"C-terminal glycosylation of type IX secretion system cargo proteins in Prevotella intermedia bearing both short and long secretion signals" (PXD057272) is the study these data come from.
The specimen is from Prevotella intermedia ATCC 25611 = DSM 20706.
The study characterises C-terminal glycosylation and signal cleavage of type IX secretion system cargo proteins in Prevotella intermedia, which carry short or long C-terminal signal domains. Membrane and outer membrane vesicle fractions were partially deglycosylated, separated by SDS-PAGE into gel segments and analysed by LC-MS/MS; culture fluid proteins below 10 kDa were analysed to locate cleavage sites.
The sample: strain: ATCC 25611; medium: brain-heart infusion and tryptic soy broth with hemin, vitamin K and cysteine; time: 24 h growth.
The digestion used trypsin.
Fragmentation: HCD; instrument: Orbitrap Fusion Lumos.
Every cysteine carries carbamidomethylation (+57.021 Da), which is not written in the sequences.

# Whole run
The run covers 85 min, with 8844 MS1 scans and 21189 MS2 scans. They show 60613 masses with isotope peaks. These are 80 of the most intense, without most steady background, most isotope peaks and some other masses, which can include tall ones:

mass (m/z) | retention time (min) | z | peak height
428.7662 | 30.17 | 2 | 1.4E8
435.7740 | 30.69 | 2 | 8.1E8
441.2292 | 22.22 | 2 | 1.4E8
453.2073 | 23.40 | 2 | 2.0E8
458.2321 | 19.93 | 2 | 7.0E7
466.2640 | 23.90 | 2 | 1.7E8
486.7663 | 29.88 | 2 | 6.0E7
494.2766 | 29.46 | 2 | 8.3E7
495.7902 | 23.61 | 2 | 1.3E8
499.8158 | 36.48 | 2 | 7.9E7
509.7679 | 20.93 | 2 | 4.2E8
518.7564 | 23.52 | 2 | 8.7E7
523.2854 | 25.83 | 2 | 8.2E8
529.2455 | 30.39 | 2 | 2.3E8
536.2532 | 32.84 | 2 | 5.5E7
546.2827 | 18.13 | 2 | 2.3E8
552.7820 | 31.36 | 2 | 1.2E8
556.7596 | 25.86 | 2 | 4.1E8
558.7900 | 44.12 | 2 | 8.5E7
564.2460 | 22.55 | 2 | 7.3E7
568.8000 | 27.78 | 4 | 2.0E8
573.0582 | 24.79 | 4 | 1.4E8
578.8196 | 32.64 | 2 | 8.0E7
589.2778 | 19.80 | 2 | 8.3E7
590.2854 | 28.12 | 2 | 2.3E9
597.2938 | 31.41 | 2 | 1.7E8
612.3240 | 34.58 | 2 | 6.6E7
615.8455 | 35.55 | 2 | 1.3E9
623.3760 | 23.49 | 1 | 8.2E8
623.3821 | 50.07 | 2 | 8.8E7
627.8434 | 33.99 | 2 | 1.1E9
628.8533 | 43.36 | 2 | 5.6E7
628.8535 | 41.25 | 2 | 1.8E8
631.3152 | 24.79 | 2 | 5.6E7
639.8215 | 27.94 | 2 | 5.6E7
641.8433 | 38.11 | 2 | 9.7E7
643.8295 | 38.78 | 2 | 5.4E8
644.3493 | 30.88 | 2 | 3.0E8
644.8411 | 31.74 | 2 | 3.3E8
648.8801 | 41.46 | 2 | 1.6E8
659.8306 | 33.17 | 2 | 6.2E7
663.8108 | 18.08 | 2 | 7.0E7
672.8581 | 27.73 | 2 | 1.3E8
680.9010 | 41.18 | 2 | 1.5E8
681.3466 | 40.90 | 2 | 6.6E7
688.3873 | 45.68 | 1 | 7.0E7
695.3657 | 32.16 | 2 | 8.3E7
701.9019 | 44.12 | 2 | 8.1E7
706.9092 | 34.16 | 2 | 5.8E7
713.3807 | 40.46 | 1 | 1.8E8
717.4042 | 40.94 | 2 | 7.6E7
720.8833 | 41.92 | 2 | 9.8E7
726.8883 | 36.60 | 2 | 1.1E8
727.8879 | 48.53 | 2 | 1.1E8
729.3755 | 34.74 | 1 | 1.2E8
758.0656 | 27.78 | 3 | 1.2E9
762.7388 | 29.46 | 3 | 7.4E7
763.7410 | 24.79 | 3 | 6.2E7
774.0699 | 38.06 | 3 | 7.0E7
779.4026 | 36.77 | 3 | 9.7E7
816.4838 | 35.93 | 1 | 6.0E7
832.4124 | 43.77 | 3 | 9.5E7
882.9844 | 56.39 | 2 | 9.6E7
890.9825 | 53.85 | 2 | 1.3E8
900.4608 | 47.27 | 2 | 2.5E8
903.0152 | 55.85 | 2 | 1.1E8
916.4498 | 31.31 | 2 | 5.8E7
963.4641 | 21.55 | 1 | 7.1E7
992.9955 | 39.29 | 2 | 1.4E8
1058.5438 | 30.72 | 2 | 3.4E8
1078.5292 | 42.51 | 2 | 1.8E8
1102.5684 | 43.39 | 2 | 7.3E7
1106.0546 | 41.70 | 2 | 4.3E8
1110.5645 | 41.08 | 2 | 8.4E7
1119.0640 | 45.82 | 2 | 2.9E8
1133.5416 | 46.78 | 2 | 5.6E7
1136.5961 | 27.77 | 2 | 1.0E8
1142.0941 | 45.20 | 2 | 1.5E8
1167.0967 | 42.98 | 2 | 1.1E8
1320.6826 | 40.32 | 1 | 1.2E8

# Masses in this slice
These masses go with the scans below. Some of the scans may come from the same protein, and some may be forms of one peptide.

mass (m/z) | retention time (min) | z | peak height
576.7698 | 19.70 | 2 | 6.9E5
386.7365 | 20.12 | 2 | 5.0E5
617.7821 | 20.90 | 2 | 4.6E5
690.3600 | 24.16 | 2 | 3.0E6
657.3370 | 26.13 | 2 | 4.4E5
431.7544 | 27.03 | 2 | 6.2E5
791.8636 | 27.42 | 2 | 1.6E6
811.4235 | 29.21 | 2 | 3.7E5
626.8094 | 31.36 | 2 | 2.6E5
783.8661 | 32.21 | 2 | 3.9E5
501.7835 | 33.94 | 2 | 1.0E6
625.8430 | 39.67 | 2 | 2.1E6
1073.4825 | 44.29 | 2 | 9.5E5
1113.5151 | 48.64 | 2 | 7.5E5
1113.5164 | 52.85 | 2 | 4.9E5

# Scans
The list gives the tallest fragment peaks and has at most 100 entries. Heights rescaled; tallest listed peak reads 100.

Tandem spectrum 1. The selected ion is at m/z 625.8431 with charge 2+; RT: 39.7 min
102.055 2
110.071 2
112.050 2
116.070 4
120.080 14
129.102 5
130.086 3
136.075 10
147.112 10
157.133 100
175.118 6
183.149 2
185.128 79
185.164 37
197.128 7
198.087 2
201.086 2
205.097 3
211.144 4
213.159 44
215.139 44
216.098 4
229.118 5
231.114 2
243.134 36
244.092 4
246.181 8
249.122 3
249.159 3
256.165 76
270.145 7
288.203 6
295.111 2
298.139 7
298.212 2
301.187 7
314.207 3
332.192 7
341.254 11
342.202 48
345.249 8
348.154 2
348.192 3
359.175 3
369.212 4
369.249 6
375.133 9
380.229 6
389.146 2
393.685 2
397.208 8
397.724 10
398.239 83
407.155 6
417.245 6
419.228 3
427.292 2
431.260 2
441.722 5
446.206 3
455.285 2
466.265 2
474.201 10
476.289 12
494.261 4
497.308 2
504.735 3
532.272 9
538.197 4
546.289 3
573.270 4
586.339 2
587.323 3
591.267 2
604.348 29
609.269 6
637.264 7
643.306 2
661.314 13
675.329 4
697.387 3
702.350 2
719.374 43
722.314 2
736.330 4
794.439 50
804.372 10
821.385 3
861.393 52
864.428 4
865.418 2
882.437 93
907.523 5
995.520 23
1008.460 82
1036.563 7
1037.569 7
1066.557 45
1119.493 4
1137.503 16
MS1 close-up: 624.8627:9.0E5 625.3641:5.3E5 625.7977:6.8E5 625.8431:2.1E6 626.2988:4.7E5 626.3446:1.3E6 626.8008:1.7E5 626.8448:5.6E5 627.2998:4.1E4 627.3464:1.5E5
Likeliest peptide: AIAIYDQMVVK
Estimated confidence: confident, 99%
Other contenders: none
From: Tetratricopeptide repeat protein (CUC04_04770, A0A2G9IG65)
Annotated peaks:
mz,ion
157.133,a(2)
882.437,y(7)
185.128,b(2)
256.165,b(3)
1066.557,y(9)
719.374,y(6)
604.348,y(5)
995.520,y(8)
476.289,y(4)
341.254,a(4)
136.075,immonium Y
474.201,internal-DQMV
147.112,y(1)
375.133,internal-DQM
246.181,y(2)
345.249,y(3)
407.155,internal-YDQ
369.249,b(4)
129.102,y(1)-H2O
441.722,y(7)^2+
538.197,internal-YDQM
216.098,internal-DQ-CO
864.428,y(7)-H2O
244.092,internal-DQ
348.192,internal-AIY
587.323,y(5)-NH3
359.175,internal-QMV
130.086,y(1)-NH3
865.418,y(7)-NH3
231.114,internal-MV
702.350,y(6)-NH3
298.212,internal-IAI

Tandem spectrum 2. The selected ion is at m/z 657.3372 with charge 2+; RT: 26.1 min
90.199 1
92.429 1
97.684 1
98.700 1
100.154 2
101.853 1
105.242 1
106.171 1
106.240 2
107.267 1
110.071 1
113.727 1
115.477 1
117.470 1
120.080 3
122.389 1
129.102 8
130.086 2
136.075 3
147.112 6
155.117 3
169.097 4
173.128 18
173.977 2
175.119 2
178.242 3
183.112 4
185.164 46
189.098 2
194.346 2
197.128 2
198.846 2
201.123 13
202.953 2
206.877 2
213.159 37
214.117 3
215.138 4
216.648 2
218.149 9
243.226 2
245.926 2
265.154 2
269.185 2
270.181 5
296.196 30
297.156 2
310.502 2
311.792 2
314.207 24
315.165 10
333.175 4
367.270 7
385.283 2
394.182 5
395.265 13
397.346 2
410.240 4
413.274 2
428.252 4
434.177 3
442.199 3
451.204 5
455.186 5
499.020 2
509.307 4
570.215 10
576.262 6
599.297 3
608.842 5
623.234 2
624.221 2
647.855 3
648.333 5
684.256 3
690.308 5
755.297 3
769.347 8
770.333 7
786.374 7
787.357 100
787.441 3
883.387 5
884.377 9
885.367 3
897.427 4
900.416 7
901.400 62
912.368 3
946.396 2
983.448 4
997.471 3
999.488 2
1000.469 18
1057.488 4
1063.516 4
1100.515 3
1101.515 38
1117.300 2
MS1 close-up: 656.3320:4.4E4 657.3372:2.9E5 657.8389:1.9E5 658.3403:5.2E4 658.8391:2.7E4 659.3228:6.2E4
Likeliest peptide: VLTVNPNNEN[Deamidated]AK
Estimated confidence: probable, 90%
Other contenders: VLTVNPNN[Deamidated]ENAK - unlikely, 10%
The peaks do not settle the modification site.
From: Tetratricopeptide repeat protein (CUC04_04770, A0A2G9IG65)
Annotated peaks, assuming the first:
mz,ion
787.357,y(7)
901.400,y(8)
185.164,a(2)
1101.515,y(10)
213.159,b(2)
296.196,b(3)-H2O
314.207,b(3)
1000.469,y(9)
201.123,y(2)-NH3
395.265,b(4)-H2O
315.165,y(3)-H2O
570.215,internal-PNNEN[Deamidated]
218.149,y(2)
884.377,y(8)-NH3
129.102,y(1)-H2O
769.347,y(7)-H2O
770.333,y(7)-NH3
147.112,y(1)
576.262,y(5)
451.204,y(8)^2+
883.387,y(8)-H2O
648.333,precursor-H2O^2+
690.308,y(6)
455.186,internal-PNNE
394.182,y(7)^2+
428.252,internal-LTVN
509.307,b(5)-H2O
215.138,internal-LT
983.448,y(9)-NH3
333.175,y(3)
442.199,y(8)-H2O^2+
214.117,internal-VN
413.274,b(4)
130.086,y(1)-NH3
385.283,a(4)
197.128,internal-LT-H2O

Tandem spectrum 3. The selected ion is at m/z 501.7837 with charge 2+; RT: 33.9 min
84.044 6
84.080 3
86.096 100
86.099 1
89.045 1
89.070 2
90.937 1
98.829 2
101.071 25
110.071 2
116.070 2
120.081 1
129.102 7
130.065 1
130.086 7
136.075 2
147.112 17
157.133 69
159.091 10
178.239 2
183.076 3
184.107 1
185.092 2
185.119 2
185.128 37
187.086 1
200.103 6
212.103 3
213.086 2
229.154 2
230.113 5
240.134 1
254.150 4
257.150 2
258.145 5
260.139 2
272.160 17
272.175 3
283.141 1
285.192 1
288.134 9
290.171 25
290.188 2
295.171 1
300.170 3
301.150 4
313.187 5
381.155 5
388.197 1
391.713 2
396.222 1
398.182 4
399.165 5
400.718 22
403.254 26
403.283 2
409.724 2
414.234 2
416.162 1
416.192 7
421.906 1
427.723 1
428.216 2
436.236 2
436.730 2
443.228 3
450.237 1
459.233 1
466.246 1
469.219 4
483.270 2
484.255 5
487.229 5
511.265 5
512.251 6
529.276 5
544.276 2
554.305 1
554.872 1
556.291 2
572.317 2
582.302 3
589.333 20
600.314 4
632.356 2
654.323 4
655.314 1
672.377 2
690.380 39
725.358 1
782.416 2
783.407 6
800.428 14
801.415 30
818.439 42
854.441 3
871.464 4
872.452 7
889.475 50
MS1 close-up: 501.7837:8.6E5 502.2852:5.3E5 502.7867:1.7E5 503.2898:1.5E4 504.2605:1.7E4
Likeliest peptide: LAQTWIE[Methyl]K
Estimated confidence: probable, 90%
Other contenders: none
From: Tetratricopeptide repeat protein (CUC04_04770, A0A2G9IG65)
Annotated peaks:
mz,ion
86.096,immonium L/I
157.133,a(2)
889.475,y(7)
818.439,y(6)
690.380,y(5)
185.128,b(2)
801.415,y(6)-NH3
403.254,y(3)
101.071,immonium Q
290.171,y(2)
400.718,y(6)-H2O^2+
589.333,y(4)
147.112,y(1)
272.160,y(2)-H2O
800.428,y(6)-H2O
159.091,immonium W
288.134,internal-TW
416.192,internal-QTW
129.102,y(1)-H2O
872.452,y(7)-NH3
130.086,y(1)-NH3
84.044,immonium Q-NH3
200.103,internal-AQ
230.113,internal-QT
313.187,b(3)
529.276,internal-QTWI
487.229,internal-AQTW
871.464,y(7)-H2O
301.150,internal-AQT
398.182,internal-QTW-H2O
600.314,b(5)
582.302,b(5)-H2O
212.103,internal-QT-H2O
300.170,internal-WI
84.080,immonium K-NH3
272.175,internal-WI-CO
443.228,internal-WIE[Methyl]
572.317,a(5)
257.150,internal-IE[Methyl]
260.139,internal-TW-CO
436.730,y(7)-NH3^2+
414.234,b(4)
544.276,internal-TWIE[Methyl]
409.724,y(6)^2+
436.236,y(7)-H2O^2+
229.154,internal-IE[Methyl]-CO
672.377,y(5)-H2O
295.171,y(4)^2+
285.192,a(3)
396.222,b(4)-H2O
283.141,internal-AQT-H2O

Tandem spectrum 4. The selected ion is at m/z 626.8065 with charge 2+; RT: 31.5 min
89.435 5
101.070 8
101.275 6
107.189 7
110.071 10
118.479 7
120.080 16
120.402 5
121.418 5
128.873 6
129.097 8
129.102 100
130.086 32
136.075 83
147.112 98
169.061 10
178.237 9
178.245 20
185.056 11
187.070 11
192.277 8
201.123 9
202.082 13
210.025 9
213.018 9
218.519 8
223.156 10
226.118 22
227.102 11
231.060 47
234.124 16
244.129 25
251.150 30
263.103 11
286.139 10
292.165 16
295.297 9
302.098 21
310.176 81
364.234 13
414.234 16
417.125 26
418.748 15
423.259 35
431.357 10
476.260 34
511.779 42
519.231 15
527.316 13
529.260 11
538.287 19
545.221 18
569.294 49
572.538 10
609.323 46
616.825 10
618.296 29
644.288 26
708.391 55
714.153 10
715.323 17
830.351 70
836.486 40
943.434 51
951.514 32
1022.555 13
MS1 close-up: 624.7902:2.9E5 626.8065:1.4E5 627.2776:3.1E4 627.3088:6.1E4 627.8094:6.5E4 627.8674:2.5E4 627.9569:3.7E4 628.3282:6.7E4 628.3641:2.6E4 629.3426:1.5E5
Likeliest peptide: N[Deamidated]DADKVADIYK
Estimated confidence: confident, 99%
Other contenders: none
From: Tetratricopeptide repeat protein (CUC04_04770, A0A2G9IG65)
Annotated peaks:
mz,ion
129.102,y(1)-H2O
147.112,y(1)
136.075,immonium Y
310.176,y(2)
830.351,b(8)
708.391,y(6)
943.434,b(9)
569.294,y(10)^2+
231.060,b(2)
609.323,y(5)
511.779,y(9)^2+
836.486,y(7)
423.259,y(3)
476.260,y(8)^2+
951.514,y(8)
130.086,y(1)-NH3
618.296,precursor-NH3^2+
417.125,b(4)
644.288,b(6)
244.129,internal-DK
302.098,b(3)
538.287,y(4)
545.221,b(5)
715.323,b(7)
292.165,y(2)-H2O
414.234,internal-ADKV
418.748,y(7)^2+
1022.555,y(9)
187.070,internal-DA
286.139,internal-VAD

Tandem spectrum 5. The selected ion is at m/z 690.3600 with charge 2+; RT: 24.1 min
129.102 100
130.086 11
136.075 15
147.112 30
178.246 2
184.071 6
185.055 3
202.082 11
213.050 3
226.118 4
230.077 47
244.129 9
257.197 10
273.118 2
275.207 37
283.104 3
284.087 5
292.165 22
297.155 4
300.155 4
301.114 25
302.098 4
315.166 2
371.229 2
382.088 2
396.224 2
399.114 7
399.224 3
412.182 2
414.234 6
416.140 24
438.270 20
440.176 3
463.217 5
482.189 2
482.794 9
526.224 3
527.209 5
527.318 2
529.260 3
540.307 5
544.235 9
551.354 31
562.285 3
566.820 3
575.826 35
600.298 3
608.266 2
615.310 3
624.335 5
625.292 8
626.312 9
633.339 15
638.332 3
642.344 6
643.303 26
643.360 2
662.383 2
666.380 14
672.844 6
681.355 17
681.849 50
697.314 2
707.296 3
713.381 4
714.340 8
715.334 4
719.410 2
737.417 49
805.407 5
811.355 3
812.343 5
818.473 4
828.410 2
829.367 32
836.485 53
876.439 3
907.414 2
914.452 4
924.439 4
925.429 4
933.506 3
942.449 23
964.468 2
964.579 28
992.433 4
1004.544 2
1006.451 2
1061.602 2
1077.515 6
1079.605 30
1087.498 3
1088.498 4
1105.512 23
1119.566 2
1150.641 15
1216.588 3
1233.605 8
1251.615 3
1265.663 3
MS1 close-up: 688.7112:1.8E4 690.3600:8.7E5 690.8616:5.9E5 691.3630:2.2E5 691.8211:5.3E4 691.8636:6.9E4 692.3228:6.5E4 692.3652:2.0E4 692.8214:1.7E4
Likeliest peptide: NDADKVADIYKK
Estimated confidence: confident, 99%
Other contenders: none
From: Tetratricopeptide repeat protein (CUC04_04770, A0A2G9IG65)
Annotated peaks:
mz,ion
129.102,y(1)-H2O
836.485,y(7)
681.849,precursor-NH3^2+
737.417,y(6)
230.077,b(2)
275.207,y(2)
575.826,y(10)^2+
829.367,b(8)
551.354,y(4)
147.112,y(1)
1079.605,y(9)
964.579,y(8)
643.303,b(6)
301.114,b(3)
416.140,b(4)
942.449,b(9)
1105.512,b(10)
292.165,internal-YK
438.270,y(3)
681.355,precursor-H2O^2+
136.075,immonium Y
633.339,y(11)^2+
1150.641,y(10)
666.380,y(5)
130.086,y(1)-NH3
202.082,a(2)
257.197,y(2)-H2O
544.235,b(5)
482.794,y(8)^2+
244.129,internal-DK
1233.605,b(11)
625.292,b(6)-H2O
714.340,b(7)
399.114,b(4)-NH3
414.234,internal-ADKV
1077.515,a(10)
812.343,b(8)-NH3
527.209,b(5)-NH3
284.087,b(3)-NH3
540.307,y(9)^2+
624.335,y(11)-H2O^2+
463.217,b(9)-NH3^2+
818.473,y(7)-H2O
300.155,internal-ADI
914.452,a(9)
925.429,b(9)-NH3
924.439,b(9)-H2O
302.098,internal-DAD
1088.498,b(10)-H2O iso1
566.820,y(10)-H2O^2+
1087.498,b(10)-H2O
526.224,b(5)-H2O
615.310,a(6)
283.104,b(3)-H2O
811.355,b(8)-H2O
399.224,internal-VADI
1265.663,y(11)
1216.588,b(11)-NH3
213.050,b(2)-NH3
315.166,internal-ADK
697.314,b(7)-NH3
1061.602,y(9)-H2O
273.118,a(3)
719.410,y(6)-H2O

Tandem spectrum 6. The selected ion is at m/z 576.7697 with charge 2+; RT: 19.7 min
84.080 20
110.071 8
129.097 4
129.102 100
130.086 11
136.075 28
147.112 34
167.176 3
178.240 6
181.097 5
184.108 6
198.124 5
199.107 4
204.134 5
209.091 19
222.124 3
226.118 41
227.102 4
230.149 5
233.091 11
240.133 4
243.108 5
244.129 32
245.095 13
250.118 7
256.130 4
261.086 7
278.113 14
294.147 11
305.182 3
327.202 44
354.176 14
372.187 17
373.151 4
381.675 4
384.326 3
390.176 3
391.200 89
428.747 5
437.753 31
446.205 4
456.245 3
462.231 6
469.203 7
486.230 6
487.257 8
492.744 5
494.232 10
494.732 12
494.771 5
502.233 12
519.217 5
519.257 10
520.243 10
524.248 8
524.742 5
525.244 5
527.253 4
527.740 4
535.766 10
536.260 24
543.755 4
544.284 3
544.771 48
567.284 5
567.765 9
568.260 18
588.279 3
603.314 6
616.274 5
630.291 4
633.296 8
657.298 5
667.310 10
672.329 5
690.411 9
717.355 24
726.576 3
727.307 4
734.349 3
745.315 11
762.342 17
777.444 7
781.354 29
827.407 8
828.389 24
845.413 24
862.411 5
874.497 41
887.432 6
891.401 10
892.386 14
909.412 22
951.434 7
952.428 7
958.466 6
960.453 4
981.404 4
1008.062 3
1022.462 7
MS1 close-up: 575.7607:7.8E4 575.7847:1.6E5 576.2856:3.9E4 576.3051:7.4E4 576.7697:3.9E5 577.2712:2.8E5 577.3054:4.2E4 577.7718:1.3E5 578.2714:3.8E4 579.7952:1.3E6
Likeliest peptide: DKQNFEPM[Oxidation]K
Estimated confidence: confident, 99%
Other contenders: none
From: Tetratricopeptide repeat protein (CUC04_04770, A0A2G9IG65)
Annotated peaks:
mz,ion
129.102,y(1)-H2O
391.200,y(3)
544.771,precursor-CH4SO^2+
327.202,y(3)-CH4SO
226.118,b(2)-H2O
147.112,y(1)
244.129,b(2)
781.354,y(6)
717.355,y(6)-CH4SO
845.413,y(7)-CH4SO
909.412,y(7)
84.080,immonium K-NH3
568.260,precursor-NH3^2+
372.187,b(3)
762.342,b(6)
892.386,y(7)-NH3
354.176,b(3)-H2O
502.233,y(4)-H2O
130.086,y(1)-NH3
294.147,y(2)
745.315,b(6)-NH3
519.257,y(8)^2+
667.310,y(5)
891.401,y(7)-H2O
520.243,y(4)
567.765,precursor-H2O^2+
487.257,y(8)-CH4SO^2+
633.296,b(5)
469.203,b(4)-NH3
486.230,b(4)
603.314,y(5)-CH4SO
230.149,y(2)-CH4SO
519.217,internal-QNFE
616.274,b(5)-NH3
446.205,y(7)-H2O^2+
381.675,b(6)^2+
227.102,b(2)-NH3
456.245,y(4)-CH4SO
734.349,a(6)
390.176,internal-QNF

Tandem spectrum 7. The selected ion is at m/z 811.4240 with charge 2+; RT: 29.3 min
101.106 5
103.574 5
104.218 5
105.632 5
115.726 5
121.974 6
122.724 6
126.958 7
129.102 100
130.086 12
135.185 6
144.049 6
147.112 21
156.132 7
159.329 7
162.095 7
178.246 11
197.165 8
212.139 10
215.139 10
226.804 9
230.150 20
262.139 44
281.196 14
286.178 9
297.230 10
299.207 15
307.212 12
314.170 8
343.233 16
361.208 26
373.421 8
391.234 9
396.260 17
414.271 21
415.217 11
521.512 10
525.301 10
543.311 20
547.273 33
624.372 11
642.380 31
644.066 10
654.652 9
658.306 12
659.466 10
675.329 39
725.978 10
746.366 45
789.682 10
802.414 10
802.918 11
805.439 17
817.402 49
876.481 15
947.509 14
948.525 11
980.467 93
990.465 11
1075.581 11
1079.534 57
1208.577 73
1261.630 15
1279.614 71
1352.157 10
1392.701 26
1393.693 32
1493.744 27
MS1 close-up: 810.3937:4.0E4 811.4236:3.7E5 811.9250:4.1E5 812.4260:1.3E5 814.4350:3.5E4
Likeliest peptide: KTIAEVYAAQGEVDK
Estimated confidence: confident, 99%
Other contenders: none
From: Tetratricopeptide repeat protein (CUC04_04770, A0A2G9IG65)
Annotated peaks:
mz,ion
129.102,y(1)-H2O
980.467,y(9)
1208.577,y(11)
1279.614,y(12)
1079.534,y(10)
817.402,y(8)
746.366,y(7)
262.139,y(2)
675.329,y(6)
547.273,y(5)
1393.693,y(13) iso1
642.380,b(6)
1493.744,y(14)
1392.701,y(13)
361.208,y(3)
147.112,y(1)
414.271,b(4)
230.150,b(2)
543.311,b(5)
396.260,b(4)-H2O
805.439,b(7)
343.233,b(3)
1261.630,b(12)
876.481,b(8)
658.306,y(6)-NH3
130.086,y(1)-NH3
802.918,precursor-NH3^2+
1075.581,b(10)
624.372,b(6)-H2O
415.217,internal-TIAE
215.139,internal-TI
212.139,b(2)-H2O
525.301,b(5)-H2O
802.414,precursor-H2O^2+
286.178,internal-TIA
314.170,internal-IAE
101.106,a(1)

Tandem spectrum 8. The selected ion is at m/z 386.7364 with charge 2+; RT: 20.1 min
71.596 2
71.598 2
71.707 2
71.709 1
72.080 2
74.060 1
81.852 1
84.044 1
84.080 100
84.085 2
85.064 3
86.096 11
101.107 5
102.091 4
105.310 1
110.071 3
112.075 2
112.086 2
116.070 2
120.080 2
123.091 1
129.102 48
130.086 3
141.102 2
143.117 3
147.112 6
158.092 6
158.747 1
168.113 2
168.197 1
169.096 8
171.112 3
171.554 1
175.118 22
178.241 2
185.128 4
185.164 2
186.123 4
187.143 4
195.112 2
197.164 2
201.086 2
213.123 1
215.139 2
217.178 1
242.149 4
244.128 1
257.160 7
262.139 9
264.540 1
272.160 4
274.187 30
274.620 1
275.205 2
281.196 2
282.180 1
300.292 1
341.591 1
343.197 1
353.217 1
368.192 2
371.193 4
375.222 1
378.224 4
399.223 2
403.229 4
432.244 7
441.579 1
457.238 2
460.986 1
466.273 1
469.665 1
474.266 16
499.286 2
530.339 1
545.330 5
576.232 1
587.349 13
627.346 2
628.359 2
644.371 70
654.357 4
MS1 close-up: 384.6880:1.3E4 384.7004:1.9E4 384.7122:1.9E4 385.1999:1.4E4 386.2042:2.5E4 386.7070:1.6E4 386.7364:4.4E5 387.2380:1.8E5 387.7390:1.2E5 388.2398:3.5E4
Likeliest peptide: KGLAEVR
Estimated confidence: confident, 99%
Other contenders: none
From: tRNA (guanine-N(1)-)-methyltransferase (trmD, A0A2A6EBK4)
Annotated peaks:
mz,ion
84.080,immonium K-NH3
644.371,y(6)
274.187,y(2)
175.118,y(1)
474.266,y(4)
587.349,y(5)
86.096,immonium L/I
169.096,b(2)-NH3
257.160,y(2)-NH3
158.092,y(1)-NH3
101.107,a(1)
186.123,b(2)
378.224,precursor-NH3^2+
242.149,internal-GLA
185.128,internal-LA
403.229,y(3)
371.193,internal-GLAE
171.112,internal-GL
143.117,internal-GL-CO
201.086,internal-AE
168.113,b(2)-H2O
72.080,immonium V
627.346,y(6)-NH3
457.238,y(4)-NH3
112.086,immonium R-NH3
281.196,b(3)-H2O
499.286,b(5)
84.044,immonium E-H2O
282.180,b(3)-NH3
353.217,b(4)-NH3

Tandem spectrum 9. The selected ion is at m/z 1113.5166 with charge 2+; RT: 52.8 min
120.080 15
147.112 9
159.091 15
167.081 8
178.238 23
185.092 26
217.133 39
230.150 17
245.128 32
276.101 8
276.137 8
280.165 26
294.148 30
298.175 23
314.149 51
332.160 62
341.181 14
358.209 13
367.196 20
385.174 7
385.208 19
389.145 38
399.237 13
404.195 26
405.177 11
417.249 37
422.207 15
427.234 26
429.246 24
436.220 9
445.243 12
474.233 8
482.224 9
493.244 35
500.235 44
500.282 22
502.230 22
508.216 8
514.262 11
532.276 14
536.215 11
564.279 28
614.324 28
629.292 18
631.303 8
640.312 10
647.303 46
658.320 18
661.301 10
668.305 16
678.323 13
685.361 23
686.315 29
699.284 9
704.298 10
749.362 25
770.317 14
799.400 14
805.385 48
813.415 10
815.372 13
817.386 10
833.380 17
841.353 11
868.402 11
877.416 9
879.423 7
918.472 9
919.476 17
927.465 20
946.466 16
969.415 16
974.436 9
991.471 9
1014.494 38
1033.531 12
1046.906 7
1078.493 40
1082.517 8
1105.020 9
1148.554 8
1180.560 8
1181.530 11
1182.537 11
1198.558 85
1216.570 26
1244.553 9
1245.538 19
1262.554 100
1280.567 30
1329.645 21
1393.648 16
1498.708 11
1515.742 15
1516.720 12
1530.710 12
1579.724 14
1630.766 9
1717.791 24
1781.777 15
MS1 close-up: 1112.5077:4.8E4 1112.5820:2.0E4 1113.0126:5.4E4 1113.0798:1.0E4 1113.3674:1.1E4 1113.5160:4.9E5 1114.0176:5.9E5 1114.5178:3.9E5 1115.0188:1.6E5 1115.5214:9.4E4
Likeliest peptide: FPSISDWIW[Oxidation]SNQANAAQM[Oxidation]K
Estimated confidence: probable, 90%
Other contenders: none
From: Tetratricopeptide repeat protein (CUC04_04770, A0A2G9IG65)
Annotated peaks:
mz,ion
1262.554,y(11)-H2O
332.160,b(3)
314.149,b(3)-H2O
805.385,a(7)
647.303,b(6)
500.235,internal-PSISD
1078.493,y(10)
217.133,a(2)
1014.494,y(10)-CH4SO
389.145,internal-SDW
417.249,a(4)
493.244,y(4)
245.128,b(2)
1280.567,y(11)
294.148,y(2)
686.315,internal-PSISDW
564.279,y(5)
614.324,y(6)-CH4SO
185.092,internal-PS
404.195,y(3)-H2O
280.165,internal-PSI-H2O
427.234,b(4)-H2O
1216.570,y(11)-CH4SO
749.362,y(7)
429.246,y(4)-CH4SO
1717.791,y(15)-CH4SO
298.175,internal-PSI
685.361,y(7)-CH4SO
500.282,y(5)-CH4SO
502.230,internal-ISDW
1329.645,y(12)-CH4SO
927.465,y(9)-CH4SO
385.208,internal-PSIS
629.292,b(6)-H2O
833.380,b(7)
230.150,y(2)-CH4SO
946.466,b(8)
1393.648,y(12)
120.080,immonium F
159.091,immonium W
422.207,y(3)
1781.777,y(15)
532.276,b(5)
1579.724,y(13)
678.323,y(6)
358.209,y(3)-CH4SO
815.372,b(7)-H2O
1530.710,b(13)-H2O
445.243,b(4)
405.177,y(3)-NH3
514.262,b(5)-H2O
813.415,y(8)-CH4SO
661.301,y(6)-NH3
877.416,y(8)
974.436,y(9)-NH3
918.472,a(8)
147.112,y(1)
1630.766,y(14)-CH4SO
167.081,internal-PS-H2O
276.101,internal-QM[Oxidation]
276.137,y(2)-H2O

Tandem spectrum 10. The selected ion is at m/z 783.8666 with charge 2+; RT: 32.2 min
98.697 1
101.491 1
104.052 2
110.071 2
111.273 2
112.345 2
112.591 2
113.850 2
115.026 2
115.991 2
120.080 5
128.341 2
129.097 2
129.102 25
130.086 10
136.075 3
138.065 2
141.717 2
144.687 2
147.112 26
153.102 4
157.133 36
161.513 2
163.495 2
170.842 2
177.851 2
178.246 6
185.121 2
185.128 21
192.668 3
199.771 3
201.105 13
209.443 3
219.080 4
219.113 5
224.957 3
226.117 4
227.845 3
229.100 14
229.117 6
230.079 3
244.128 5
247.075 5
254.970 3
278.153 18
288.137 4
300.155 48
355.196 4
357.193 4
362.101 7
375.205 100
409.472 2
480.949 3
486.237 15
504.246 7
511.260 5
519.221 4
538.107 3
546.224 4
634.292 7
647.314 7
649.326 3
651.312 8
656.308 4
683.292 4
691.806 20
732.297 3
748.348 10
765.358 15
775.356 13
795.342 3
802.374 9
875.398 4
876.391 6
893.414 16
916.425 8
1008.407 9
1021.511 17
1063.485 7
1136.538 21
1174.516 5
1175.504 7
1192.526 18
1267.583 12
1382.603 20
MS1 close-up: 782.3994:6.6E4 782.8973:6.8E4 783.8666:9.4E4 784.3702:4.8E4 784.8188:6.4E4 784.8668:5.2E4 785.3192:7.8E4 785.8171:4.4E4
Likeliest peptide: ALDMDKQNFEPMK
Estimated confidence: confident, 99%
Other contenders: none
From: Tetratricopeptide repeat protein (CUC04_04770, A0A2G9IG65)
Annotated peaks:
mz,ion
375.205,y(3)
300.155,b(3)
157.133,a(2)
147.112,y(1)
129.102,y(1)-H2O
185.128,b(2)
1136.538,y(9)
1382.603,y(11)
691.806,y(11)^2+
1192.526,b(10)
278.153,y(2)
1021.511,y(8)
893.414,y(7)
486.237,y(4)-H2O
765.358,y(6)
229.100,internal-PM
201.105,internal-PM-CO
775.356,precursor-NH3^2+
1267.583,y(10)
748.348,y(12)^2+
130.086,y(1)-NH3
802.374,b(7)
916.425,b(8)
651.312,y(5)
1063.485,b(9)
634.292,y(10)^2+
1175.504,b(10)-NH3
362.101,internal-DMD
504.246,y(4)
876.391,y(7)-NH3
229.117,internal-LD
244.128,internal-DK
120.080,immonium F
247.075,internal-DM
1174.516,b(10)-H2O
511.260,y(8)^2+
219.080,internal-DM-CO
546.224,b(5)
519.221,internal-QNFE
875.398,y(7)-H2O
357.193,y(3)-H2O
683.292,y(11)-NH3^2+
656.308,b(6)-H2O
104.052,immonium M

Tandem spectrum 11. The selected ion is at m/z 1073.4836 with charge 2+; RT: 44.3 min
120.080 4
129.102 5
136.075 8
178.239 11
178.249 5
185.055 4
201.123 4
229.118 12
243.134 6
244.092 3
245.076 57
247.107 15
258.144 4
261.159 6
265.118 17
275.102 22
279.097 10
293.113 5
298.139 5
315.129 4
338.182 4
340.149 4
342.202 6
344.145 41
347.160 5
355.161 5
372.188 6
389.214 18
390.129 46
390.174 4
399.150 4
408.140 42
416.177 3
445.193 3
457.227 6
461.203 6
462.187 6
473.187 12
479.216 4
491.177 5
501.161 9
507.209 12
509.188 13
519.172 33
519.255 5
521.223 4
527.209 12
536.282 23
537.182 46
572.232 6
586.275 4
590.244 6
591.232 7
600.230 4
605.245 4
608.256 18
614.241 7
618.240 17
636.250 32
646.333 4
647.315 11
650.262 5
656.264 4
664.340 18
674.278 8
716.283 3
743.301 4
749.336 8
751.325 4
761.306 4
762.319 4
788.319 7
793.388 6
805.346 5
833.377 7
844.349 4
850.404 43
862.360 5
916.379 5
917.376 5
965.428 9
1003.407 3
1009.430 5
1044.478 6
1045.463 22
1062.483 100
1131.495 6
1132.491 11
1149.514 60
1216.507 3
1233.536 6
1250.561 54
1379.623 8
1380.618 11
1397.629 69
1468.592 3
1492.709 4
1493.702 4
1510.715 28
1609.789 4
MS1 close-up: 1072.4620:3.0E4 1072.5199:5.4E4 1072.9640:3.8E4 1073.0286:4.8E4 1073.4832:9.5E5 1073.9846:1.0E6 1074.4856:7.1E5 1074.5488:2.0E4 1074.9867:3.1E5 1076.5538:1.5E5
Likeliest peptide: EYDEVIFTSPDGEQFNQK
Estimated confidence: confident, 99%
Other contenders: none
From: tRNA (guanine-N(1)-)-methyltransferase (trmD, A0A2A6EBK4)
Annotated peaks:
mz,ion
1062.483,y(9)
1397.629,y(12)
1149.514,y(10)
245.076,internal-DE
1250.561,y(11)
390.129,b(3)-H2O
537.182,b(4)
850.404,y(7)
408.140,b(3)
344.145,internal-DEV
519.172,b(4)-H2O
636.250,b(5)
1510.715,y(13)
536.282,y(4)
275.102,b(2)-H2O
1045.463,y(9)-NH3
664.340,y(5)
608.256,a(5)
389.214,y(3)
618.240,b(5)-H2O
265.118,a(2)
509.188,a(4)
229.118,internal-EV
527.209,internal-PDGEQ
507.209,internal-YDEV
647.315,y(5)-NH3
1380.618,y(12)-H2O iso1
1132.491,y(10)-NH3
279.097,internal-YD
965.428,y(8)
136.075,immonium Y
674.278,internal-PDGEQF
749.336,b(6)
1379.623,y(12)-H2O
833.377,y(7)-NH3
1131.495,y(10)-H2O
793.388,y(6)
457.227,internal-DEVI
261.159,internal-IF
1044.478,y(9)-H2O
1233.536,y(11)-NH3
372.188,y(3)-NH3
342.202,internal-EVI
293.113,b(2)
519.255,y(4)-NH3
129.102,y(1)-H2O
399.150,internal-PDGE
1493.702,y(13)-H2O iso1
1609.789,y(14)
258.144,y(2)-NH3
120.080,immonium F
315.129,internal-GEQ
1492.709,y(13)-H2O
201.123,internal-EV-CO
390.174,internal-QFN

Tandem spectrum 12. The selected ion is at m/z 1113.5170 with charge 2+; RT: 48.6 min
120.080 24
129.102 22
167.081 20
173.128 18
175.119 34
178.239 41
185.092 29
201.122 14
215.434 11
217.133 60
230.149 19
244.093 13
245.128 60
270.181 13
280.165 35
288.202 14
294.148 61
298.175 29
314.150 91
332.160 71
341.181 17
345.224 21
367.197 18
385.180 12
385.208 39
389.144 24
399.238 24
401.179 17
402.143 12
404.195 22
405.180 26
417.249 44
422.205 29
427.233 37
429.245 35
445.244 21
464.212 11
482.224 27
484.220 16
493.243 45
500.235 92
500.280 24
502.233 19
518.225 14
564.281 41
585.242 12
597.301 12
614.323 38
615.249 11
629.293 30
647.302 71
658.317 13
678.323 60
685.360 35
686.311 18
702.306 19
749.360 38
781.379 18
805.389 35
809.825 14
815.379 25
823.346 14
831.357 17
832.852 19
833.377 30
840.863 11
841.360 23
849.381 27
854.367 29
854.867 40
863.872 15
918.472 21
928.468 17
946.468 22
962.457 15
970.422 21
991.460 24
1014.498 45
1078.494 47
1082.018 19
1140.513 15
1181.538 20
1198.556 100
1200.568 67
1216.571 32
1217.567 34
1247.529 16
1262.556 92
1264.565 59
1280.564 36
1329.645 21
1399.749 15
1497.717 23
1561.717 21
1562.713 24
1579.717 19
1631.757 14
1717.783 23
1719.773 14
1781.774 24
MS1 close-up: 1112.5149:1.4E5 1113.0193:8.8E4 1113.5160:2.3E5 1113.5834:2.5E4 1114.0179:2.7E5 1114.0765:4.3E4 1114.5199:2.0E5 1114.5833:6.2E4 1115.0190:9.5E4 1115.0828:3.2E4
The same precursor as scan 9, but 4 min earlier. The peaks in common include that scan's y(4), y(5), y(6), y(7), y(10), y(11), y(13) and y(15).
Likeliest peptide: FPSISDWIW[Oxidation]SNQANAAQM[Oxidation]K
Estimated confidence: possible, 50%
Other contenders: FPSISDW[Oxidation]IWSNQANAAQM[Oxidation]K - unlikely, 20%
The peaks do not settle the modification site.
From: Tetratricopeptide repeat protein (CUC04_04770, A0A2G9IG65), if the peptide is right
Annotated peaks, assuming the first:
mz,ion
500.235,internal-PSISD
1262.556,y(11)-H2O
314.150,b(3)-H2O
332.160,b(3)
647.302,b(6)
294.148,y(2)
217.133,a(2)
245.128,b(2)
678.323,y(6)
1078.494,y(10)
493.243,y(4)
1014.498,y(10)-CH4SO
417.249,a(4)
564.281,y(5)
385.208,internal-PSIS
614.323,y(6)-CH4SO
749.360,y(7)
427.233,b(4)-H2O
1280.564,y(11)
805.389,a(7)
685.360,y(7)-CH4SO
280.165,internal-PSI-H2O
429.245,y(4)-CH4SO
1217.567,b(10)-H2O
1216.571,y(11)-CH4SO
629.293,b(6)-H2O
833.377,b(7)
185.092,internal-PS
298.175,internal-PSI
422.205,y(3)
405.180,y(3)-NH3
991.460,y(9)
500.280,y(5)-CH4SO
1562.713,y(13)-NH3
120.080,immonium F
389.144,internal-SDW
1781.774,y(15)
1717.783,y(15)-CH4SO
129.102,y(1)-H2O
946.468,b(8)
404.195,y(3)-H2O
918.472,a(8)
445.244,b(4)
1329.645,y(12)-CH4SO
1561.717,y(13)-H2O
167.081,internal-PS-H2O
1579.717,y(13)
230.149,y(2)-CH4SO
173.128,internal-SI-CO
686.311,internal-PSISDW
401.179,internal-SNQA
201.122,internal-SI
385.180,internal-QANA

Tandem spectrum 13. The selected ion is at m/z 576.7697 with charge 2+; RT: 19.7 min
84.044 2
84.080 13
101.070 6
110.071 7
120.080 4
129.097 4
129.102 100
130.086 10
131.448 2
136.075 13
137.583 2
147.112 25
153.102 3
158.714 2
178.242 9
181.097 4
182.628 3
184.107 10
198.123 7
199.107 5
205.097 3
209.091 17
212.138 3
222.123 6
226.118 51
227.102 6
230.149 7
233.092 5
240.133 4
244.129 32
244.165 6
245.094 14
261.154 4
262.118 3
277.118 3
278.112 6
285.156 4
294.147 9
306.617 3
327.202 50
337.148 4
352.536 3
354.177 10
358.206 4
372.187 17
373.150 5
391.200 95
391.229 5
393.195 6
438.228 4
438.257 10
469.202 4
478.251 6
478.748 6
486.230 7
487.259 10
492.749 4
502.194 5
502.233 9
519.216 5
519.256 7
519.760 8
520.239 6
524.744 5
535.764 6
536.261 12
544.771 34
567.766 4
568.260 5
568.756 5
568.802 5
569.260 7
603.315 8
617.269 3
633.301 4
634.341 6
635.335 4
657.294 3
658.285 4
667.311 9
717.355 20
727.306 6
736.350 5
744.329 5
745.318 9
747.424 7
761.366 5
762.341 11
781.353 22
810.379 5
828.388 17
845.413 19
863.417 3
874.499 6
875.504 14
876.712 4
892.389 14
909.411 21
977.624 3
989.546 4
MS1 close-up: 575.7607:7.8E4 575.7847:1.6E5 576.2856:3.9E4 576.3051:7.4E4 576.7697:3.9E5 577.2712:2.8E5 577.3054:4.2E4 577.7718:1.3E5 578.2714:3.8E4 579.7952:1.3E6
Same precursor as scan 6 and at about the same time. Shared peaks include that scan's y(1), y(2), y(3), y(4), y(5), y(6), y(7) and y(8)^2+.
Likeliest peptide: DKQNFEPM[Oxidation]K
Estimated confidence: confident, 99%
Other contenders: none
From: Tetratricopeptide repeat protein (CUC04_04770, A0A2G9IG65)
Annotated peaks:
mz,ion
129.102,y(1)-H2O
391.200,y(3)
226.118,b(2)-H2O
327.202,y(3)-CH4SO
544.771,precursor-CH4SO^2+
244.129,b(2)
147.112,y(1)
781.353,y(6)
909.411,y(7)
717.355,y(6)-CH4SO
845.413,y(7)-CH4SO
372.187,b(3)
892.389,y(7)-NH3
84.080,immonium K-NH3
762.341,b(6)
130.086,y(1)-NH3
354.177,b(3)-H2O
487.259,y(8)-CH4SO^2+
667.311,y(5)
502.233,y(4)-H2O
745.318,b(6)-NH3
294.147,y(2)
603.315,y(5)-CH4SO
519.760,y(8)^2+ iso1
519.256,y(8)^2+
230.149,y(2)-CH4SO
486.230,b(4)
227.102,b(2)-NH3
101.070,immonium Q
520.239,y(4)
744.329,b(6)-H2O
568.260,precursor-NH3^2+
519.216,internal-QNFE
567.766,precursor-H2O^2+
469.202,b(4)-NH3
633.301,b(5)
120.080,immonium F
277.118,y(2)-NH3
84.044,immonium E-H2O

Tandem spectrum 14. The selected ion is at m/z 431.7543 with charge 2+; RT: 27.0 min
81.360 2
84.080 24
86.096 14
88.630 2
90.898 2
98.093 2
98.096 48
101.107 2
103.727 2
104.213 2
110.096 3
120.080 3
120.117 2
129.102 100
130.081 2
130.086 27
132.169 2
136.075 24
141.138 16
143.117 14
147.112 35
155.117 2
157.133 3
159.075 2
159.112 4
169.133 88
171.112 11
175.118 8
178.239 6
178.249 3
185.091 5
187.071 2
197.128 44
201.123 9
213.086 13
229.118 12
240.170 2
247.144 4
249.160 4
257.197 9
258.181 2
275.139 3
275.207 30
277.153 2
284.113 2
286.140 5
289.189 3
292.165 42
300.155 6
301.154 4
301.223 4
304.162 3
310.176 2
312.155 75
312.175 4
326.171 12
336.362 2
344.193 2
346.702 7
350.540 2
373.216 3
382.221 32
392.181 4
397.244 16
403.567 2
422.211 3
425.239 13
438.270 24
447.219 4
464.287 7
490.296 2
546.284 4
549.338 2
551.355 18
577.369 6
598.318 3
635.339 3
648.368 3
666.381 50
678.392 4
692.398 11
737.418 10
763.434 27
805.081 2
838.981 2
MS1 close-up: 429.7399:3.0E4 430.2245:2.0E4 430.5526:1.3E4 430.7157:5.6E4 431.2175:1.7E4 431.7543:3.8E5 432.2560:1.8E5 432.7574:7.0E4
Likeliest peptide: unidentified

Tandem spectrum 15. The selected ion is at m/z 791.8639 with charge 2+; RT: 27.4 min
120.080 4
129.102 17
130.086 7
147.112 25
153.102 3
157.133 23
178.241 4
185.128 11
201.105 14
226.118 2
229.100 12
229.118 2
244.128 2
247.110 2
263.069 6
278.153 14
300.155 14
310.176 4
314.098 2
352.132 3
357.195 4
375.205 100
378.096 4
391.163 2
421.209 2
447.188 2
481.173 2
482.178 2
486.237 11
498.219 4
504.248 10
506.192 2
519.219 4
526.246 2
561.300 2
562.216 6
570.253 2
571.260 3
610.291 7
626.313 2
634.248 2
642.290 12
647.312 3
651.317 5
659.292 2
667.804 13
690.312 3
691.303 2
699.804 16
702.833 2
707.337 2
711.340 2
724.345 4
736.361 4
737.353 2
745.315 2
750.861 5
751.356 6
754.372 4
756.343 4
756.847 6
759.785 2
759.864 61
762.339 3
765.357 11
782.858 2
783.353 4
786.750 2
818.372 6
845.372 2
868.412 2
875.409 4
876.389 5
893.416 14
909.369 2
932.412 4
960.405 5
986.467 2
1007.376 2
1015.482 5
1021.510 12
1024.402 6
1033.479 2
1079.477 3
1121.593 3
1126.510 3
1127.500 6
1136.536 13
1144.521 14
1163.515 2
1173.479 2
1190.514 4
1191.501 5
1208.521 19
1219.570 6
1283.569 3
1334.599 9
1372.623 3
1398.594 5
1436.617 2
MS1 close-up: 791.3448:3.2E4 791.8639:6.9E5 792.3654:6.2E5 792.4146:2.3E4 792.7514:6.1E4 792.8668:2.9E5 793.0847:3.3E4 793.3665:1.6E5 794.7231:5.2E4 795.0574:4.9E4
Compared with scan 10, this peptide measures about 15.99 Da heavier. Shared peaks include that scan's y(2), y(3), y(4), y(5), y(6), y(7), y(8) and y(9). Shifted by that mass: that scan's b(5) to 562.216, b(7) to 818.372, b(8) to 932.412, b(9) to 1079.477, b(10) to 1208.521.
Likeliest peptide: ALDM[Oxidation]DKQNFEPMK
Estimated confidence: confident, 99%
Other contenders: none
From: Tetratricopeptide repeat protein (CUC04_04770, A0A2G9IG65)
Annotated peaks:
mz,ion
375.205,y(3)
759.864,precursor-CH4SO^2+
147.112,y(1)
157.133,a(2)
1208.521,b(10)
129.102,y(1)-H2O
699.804,y(11)^2+
278.153,y(2)
1144.521,b(10)-CH4SO
893.416,y(7)
300.155,b(3)
201.105,internal-PM-CO
667.804,y(11)-CH4SO^2+
1136.536,y(9)
642.290,y(10)^2+
1021.510,y(8)
229.100,internal-PM
185.128,b(2)
765.357,y(6)
486.237,y(4)-H2O
504.248,y(4)
1334.599,y(11)-CH4SO
610.291,y(10)-CH4SO^2+
130.086,y(1)-NH3
818.372,b(7)
263.069,internal-DM[Oxidation]
562.216,b(5)
756.847,y(12)^2+ iso1
1219.570,y(10)-CH4SO
1191.501,b(10)-NH3
651.317,y(5)
1015.482,b(9)-CH4SO
1398.594,y(11)
876.389,y(7)-NH3
756.343,y(12)^2+
754.372,b(7)-CH4SO
783.353,precursor-NH3^2+
357.195,y(3)-H2O
932.412,b(8)
120.080,immonium F
378.096,internal-DM[Oxidation]D
519.219,internal-M[Oxidation]DKQ
498.219,b(5)-CH4SO
724.345,y(12)-CH4SO^2+
1190.514,b(10)-H2O
875.409,y(7)-H2O
1283.569,y(10)
1079.477,b(9)
690.312,b(6)
1372.623,b(12)-CH4SO
626.313,b(6)-CH4SO
229.118,internal-LD
782.858,precursor-H2O^2+
447.188,b(4)
244.128,internal-DK
868.412,b(8)-CH4SO
391.163,internal-M[Oxidation]DK
1436.617,b(12)
506.192,internal-DM[Oxidation]DK

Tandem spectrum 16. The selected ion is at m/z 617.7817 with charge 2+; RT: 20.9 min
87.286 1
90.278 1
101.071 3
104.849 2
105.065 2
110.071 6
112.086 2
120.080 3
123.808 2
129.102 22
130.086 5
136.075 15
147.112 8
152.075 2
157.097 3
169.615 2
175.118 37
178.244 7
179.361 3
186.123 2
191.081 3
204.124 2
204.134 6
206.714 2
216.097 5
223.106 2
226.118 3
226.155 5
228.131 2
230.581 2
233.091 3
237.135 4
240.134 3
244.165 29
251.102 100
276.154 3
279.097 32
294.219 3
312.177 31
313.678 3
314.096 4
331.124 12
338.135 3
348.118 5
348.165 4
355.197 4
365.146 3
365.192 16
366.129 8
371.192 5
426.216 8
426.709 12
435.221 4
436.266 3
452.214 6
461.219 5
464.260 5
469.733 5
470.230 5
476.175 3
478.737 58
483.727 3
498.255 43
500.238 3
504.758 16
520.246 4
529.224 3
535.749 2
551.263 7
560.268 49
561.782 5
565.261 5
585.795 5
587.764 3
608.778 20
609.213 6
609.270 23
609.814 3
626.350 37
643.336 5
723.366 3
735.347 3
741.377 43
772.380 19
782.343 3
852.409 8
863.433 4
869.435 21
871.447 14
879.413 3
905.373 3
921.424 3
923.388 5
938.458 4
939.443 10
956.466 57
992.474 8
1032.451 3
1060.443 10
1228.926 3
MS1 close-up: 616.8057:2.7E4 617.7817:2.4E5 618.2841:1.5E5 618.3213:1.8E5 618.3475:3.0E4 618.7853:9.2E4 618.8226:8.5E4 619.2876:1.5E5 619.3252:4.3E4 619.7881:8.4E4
Likeliest peptide: DYSQDKWHR
Estimated confidence: confident, 99%
Other contenders: none
From: tRNA (guanine-N(1)-)-methyltransferase (trmD, A0A2A6EBK4)
Annotated peaks:
mz,ion
251.102,a(2)
478.737,y(7)^2+
956.466,y(7)
560.268,y(8)^2+
741.377,y(5)
498.255,y(3)
175.118,y(1)
626.350,y(4)
279.097,b(2)
312.177,y(2)
609.270,precursor-NH3^2+
869.435,y(6)
608.778,precursor-H2O^2+
136.075,immonium Y
331.124,internal-SQD
426.709,y(6)-NH3^2+
939.443,y(7)-NH3
1060.443,b(8)
426.216,y(6)-H2O^2+
366.129,b(3)
852.409,y(6)-NH3
551.263,y(8)-H2O^2+
110.071,immonium H
609.213,b(5)
348.118,b(3)-H2O
923.388,b(7)
216.097,internal-SQ
371.192,y(5)^2+
469.733,y(7)-H2O^2+
435.221,y(6)^2+
938.458,y(7)-H2O
905.373,b(7)-H2O
476.175,b(4)-H2O
101.071,immonium Q
313.678,y(4)^2+
1032.451,a(8)
723.366,y(5)-H2O
338.135,a(3)
112.086,immonium R-NH3
Probably co-isolated: LNHVEGAAAEPK [z=2] - y(1) 147.112, b(2) 228.131, y(2) 244.165, b(3) 365.192, b(4) 464.260, y(7) 643.336, y(8) 772.380, b(9) 863.433, y(9) 871.447, b(10) 992.474

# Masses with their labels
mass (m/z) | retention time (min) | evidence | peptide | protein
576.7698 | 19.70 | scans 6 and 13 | DKQNFEPM[Oxidation]K | Tetratricopeptide repeat protein (A0A2G9IG65)
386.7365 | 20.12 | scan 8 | KGLAEVR | trmD
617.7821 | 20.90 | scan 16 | DYSQDKWHR | trmD
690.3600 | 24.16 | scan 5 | NDADKVADIYKK | Tetratricopeptide repeat protein (A0A2G9IG65)
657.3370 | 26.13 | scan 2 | VLTVNPNNEN[Deamidated]AK (site uncertain) | Tetratricopeptide repeat protein (A0A2G9IG65)
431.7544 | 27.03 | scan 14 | unknown | -
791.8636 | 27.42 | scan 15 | ALDM[Oxidation]DKQNFEPMK | Tetratricopeptide repeat protein (A0A2G9IG65)
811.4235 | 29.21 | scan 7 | KTIAEVYAAQGEVDK | Tetratricopeptide repeat protein (A0A2G9IG65)
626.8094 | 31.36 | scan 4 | N[Deamidated]DADKVADIYK | Tetratricopeptide repeat protein (A0A2G9IG65)
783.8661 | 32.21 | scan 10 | ALDMDKQNFEPMK | Tetratricopeptide repeat protein (A0A2G9IG65)
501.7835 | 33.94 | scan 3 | LAQTWIE[Methyl]K | Tetratricopeptide repeat protein (A0A2G9IG65)
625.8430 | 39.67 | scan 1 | AIAIYDQMVVK | Tetratricopeptide repeat protein (A0A2G9IG65)
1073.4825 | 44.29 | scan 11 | EYDEVIFTSPDGEQFNQK | trmD
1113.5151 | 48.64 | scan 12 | FPSISDWIW[Oxidation]SNQANAAQM[Oxidation]K (uncertain) | Tetratricopeptide repeat protein (A0A2G9IG65), if the peptide is right
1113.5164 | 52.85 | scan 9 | FPSISDWIW[Oxidation]SNQANAAQM[Oxidation]K | Tetratricopeptide repeat protein (A0A2G9IG65)

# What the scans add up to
- Scans 1, 2, 3, 4, 5, 6, 7, 9, 10, 13 and 15: 9 peptides of Tetratricopeptide repeat protein (CUC04_04770, A0A2G9IG65). These scans cover residues 297-323, 346-353, 370-411 and 457-468 of its 473 residues. Scan 12 may belong here too.
- Scans 8, 11 and 16: 3 peptides of tRNA (guanine-N(1)-)-methyltransferase (trmD, A0A2A6EBK4). These scans cover residues 28-34, 40-48 and 79-96 of its 224 residues.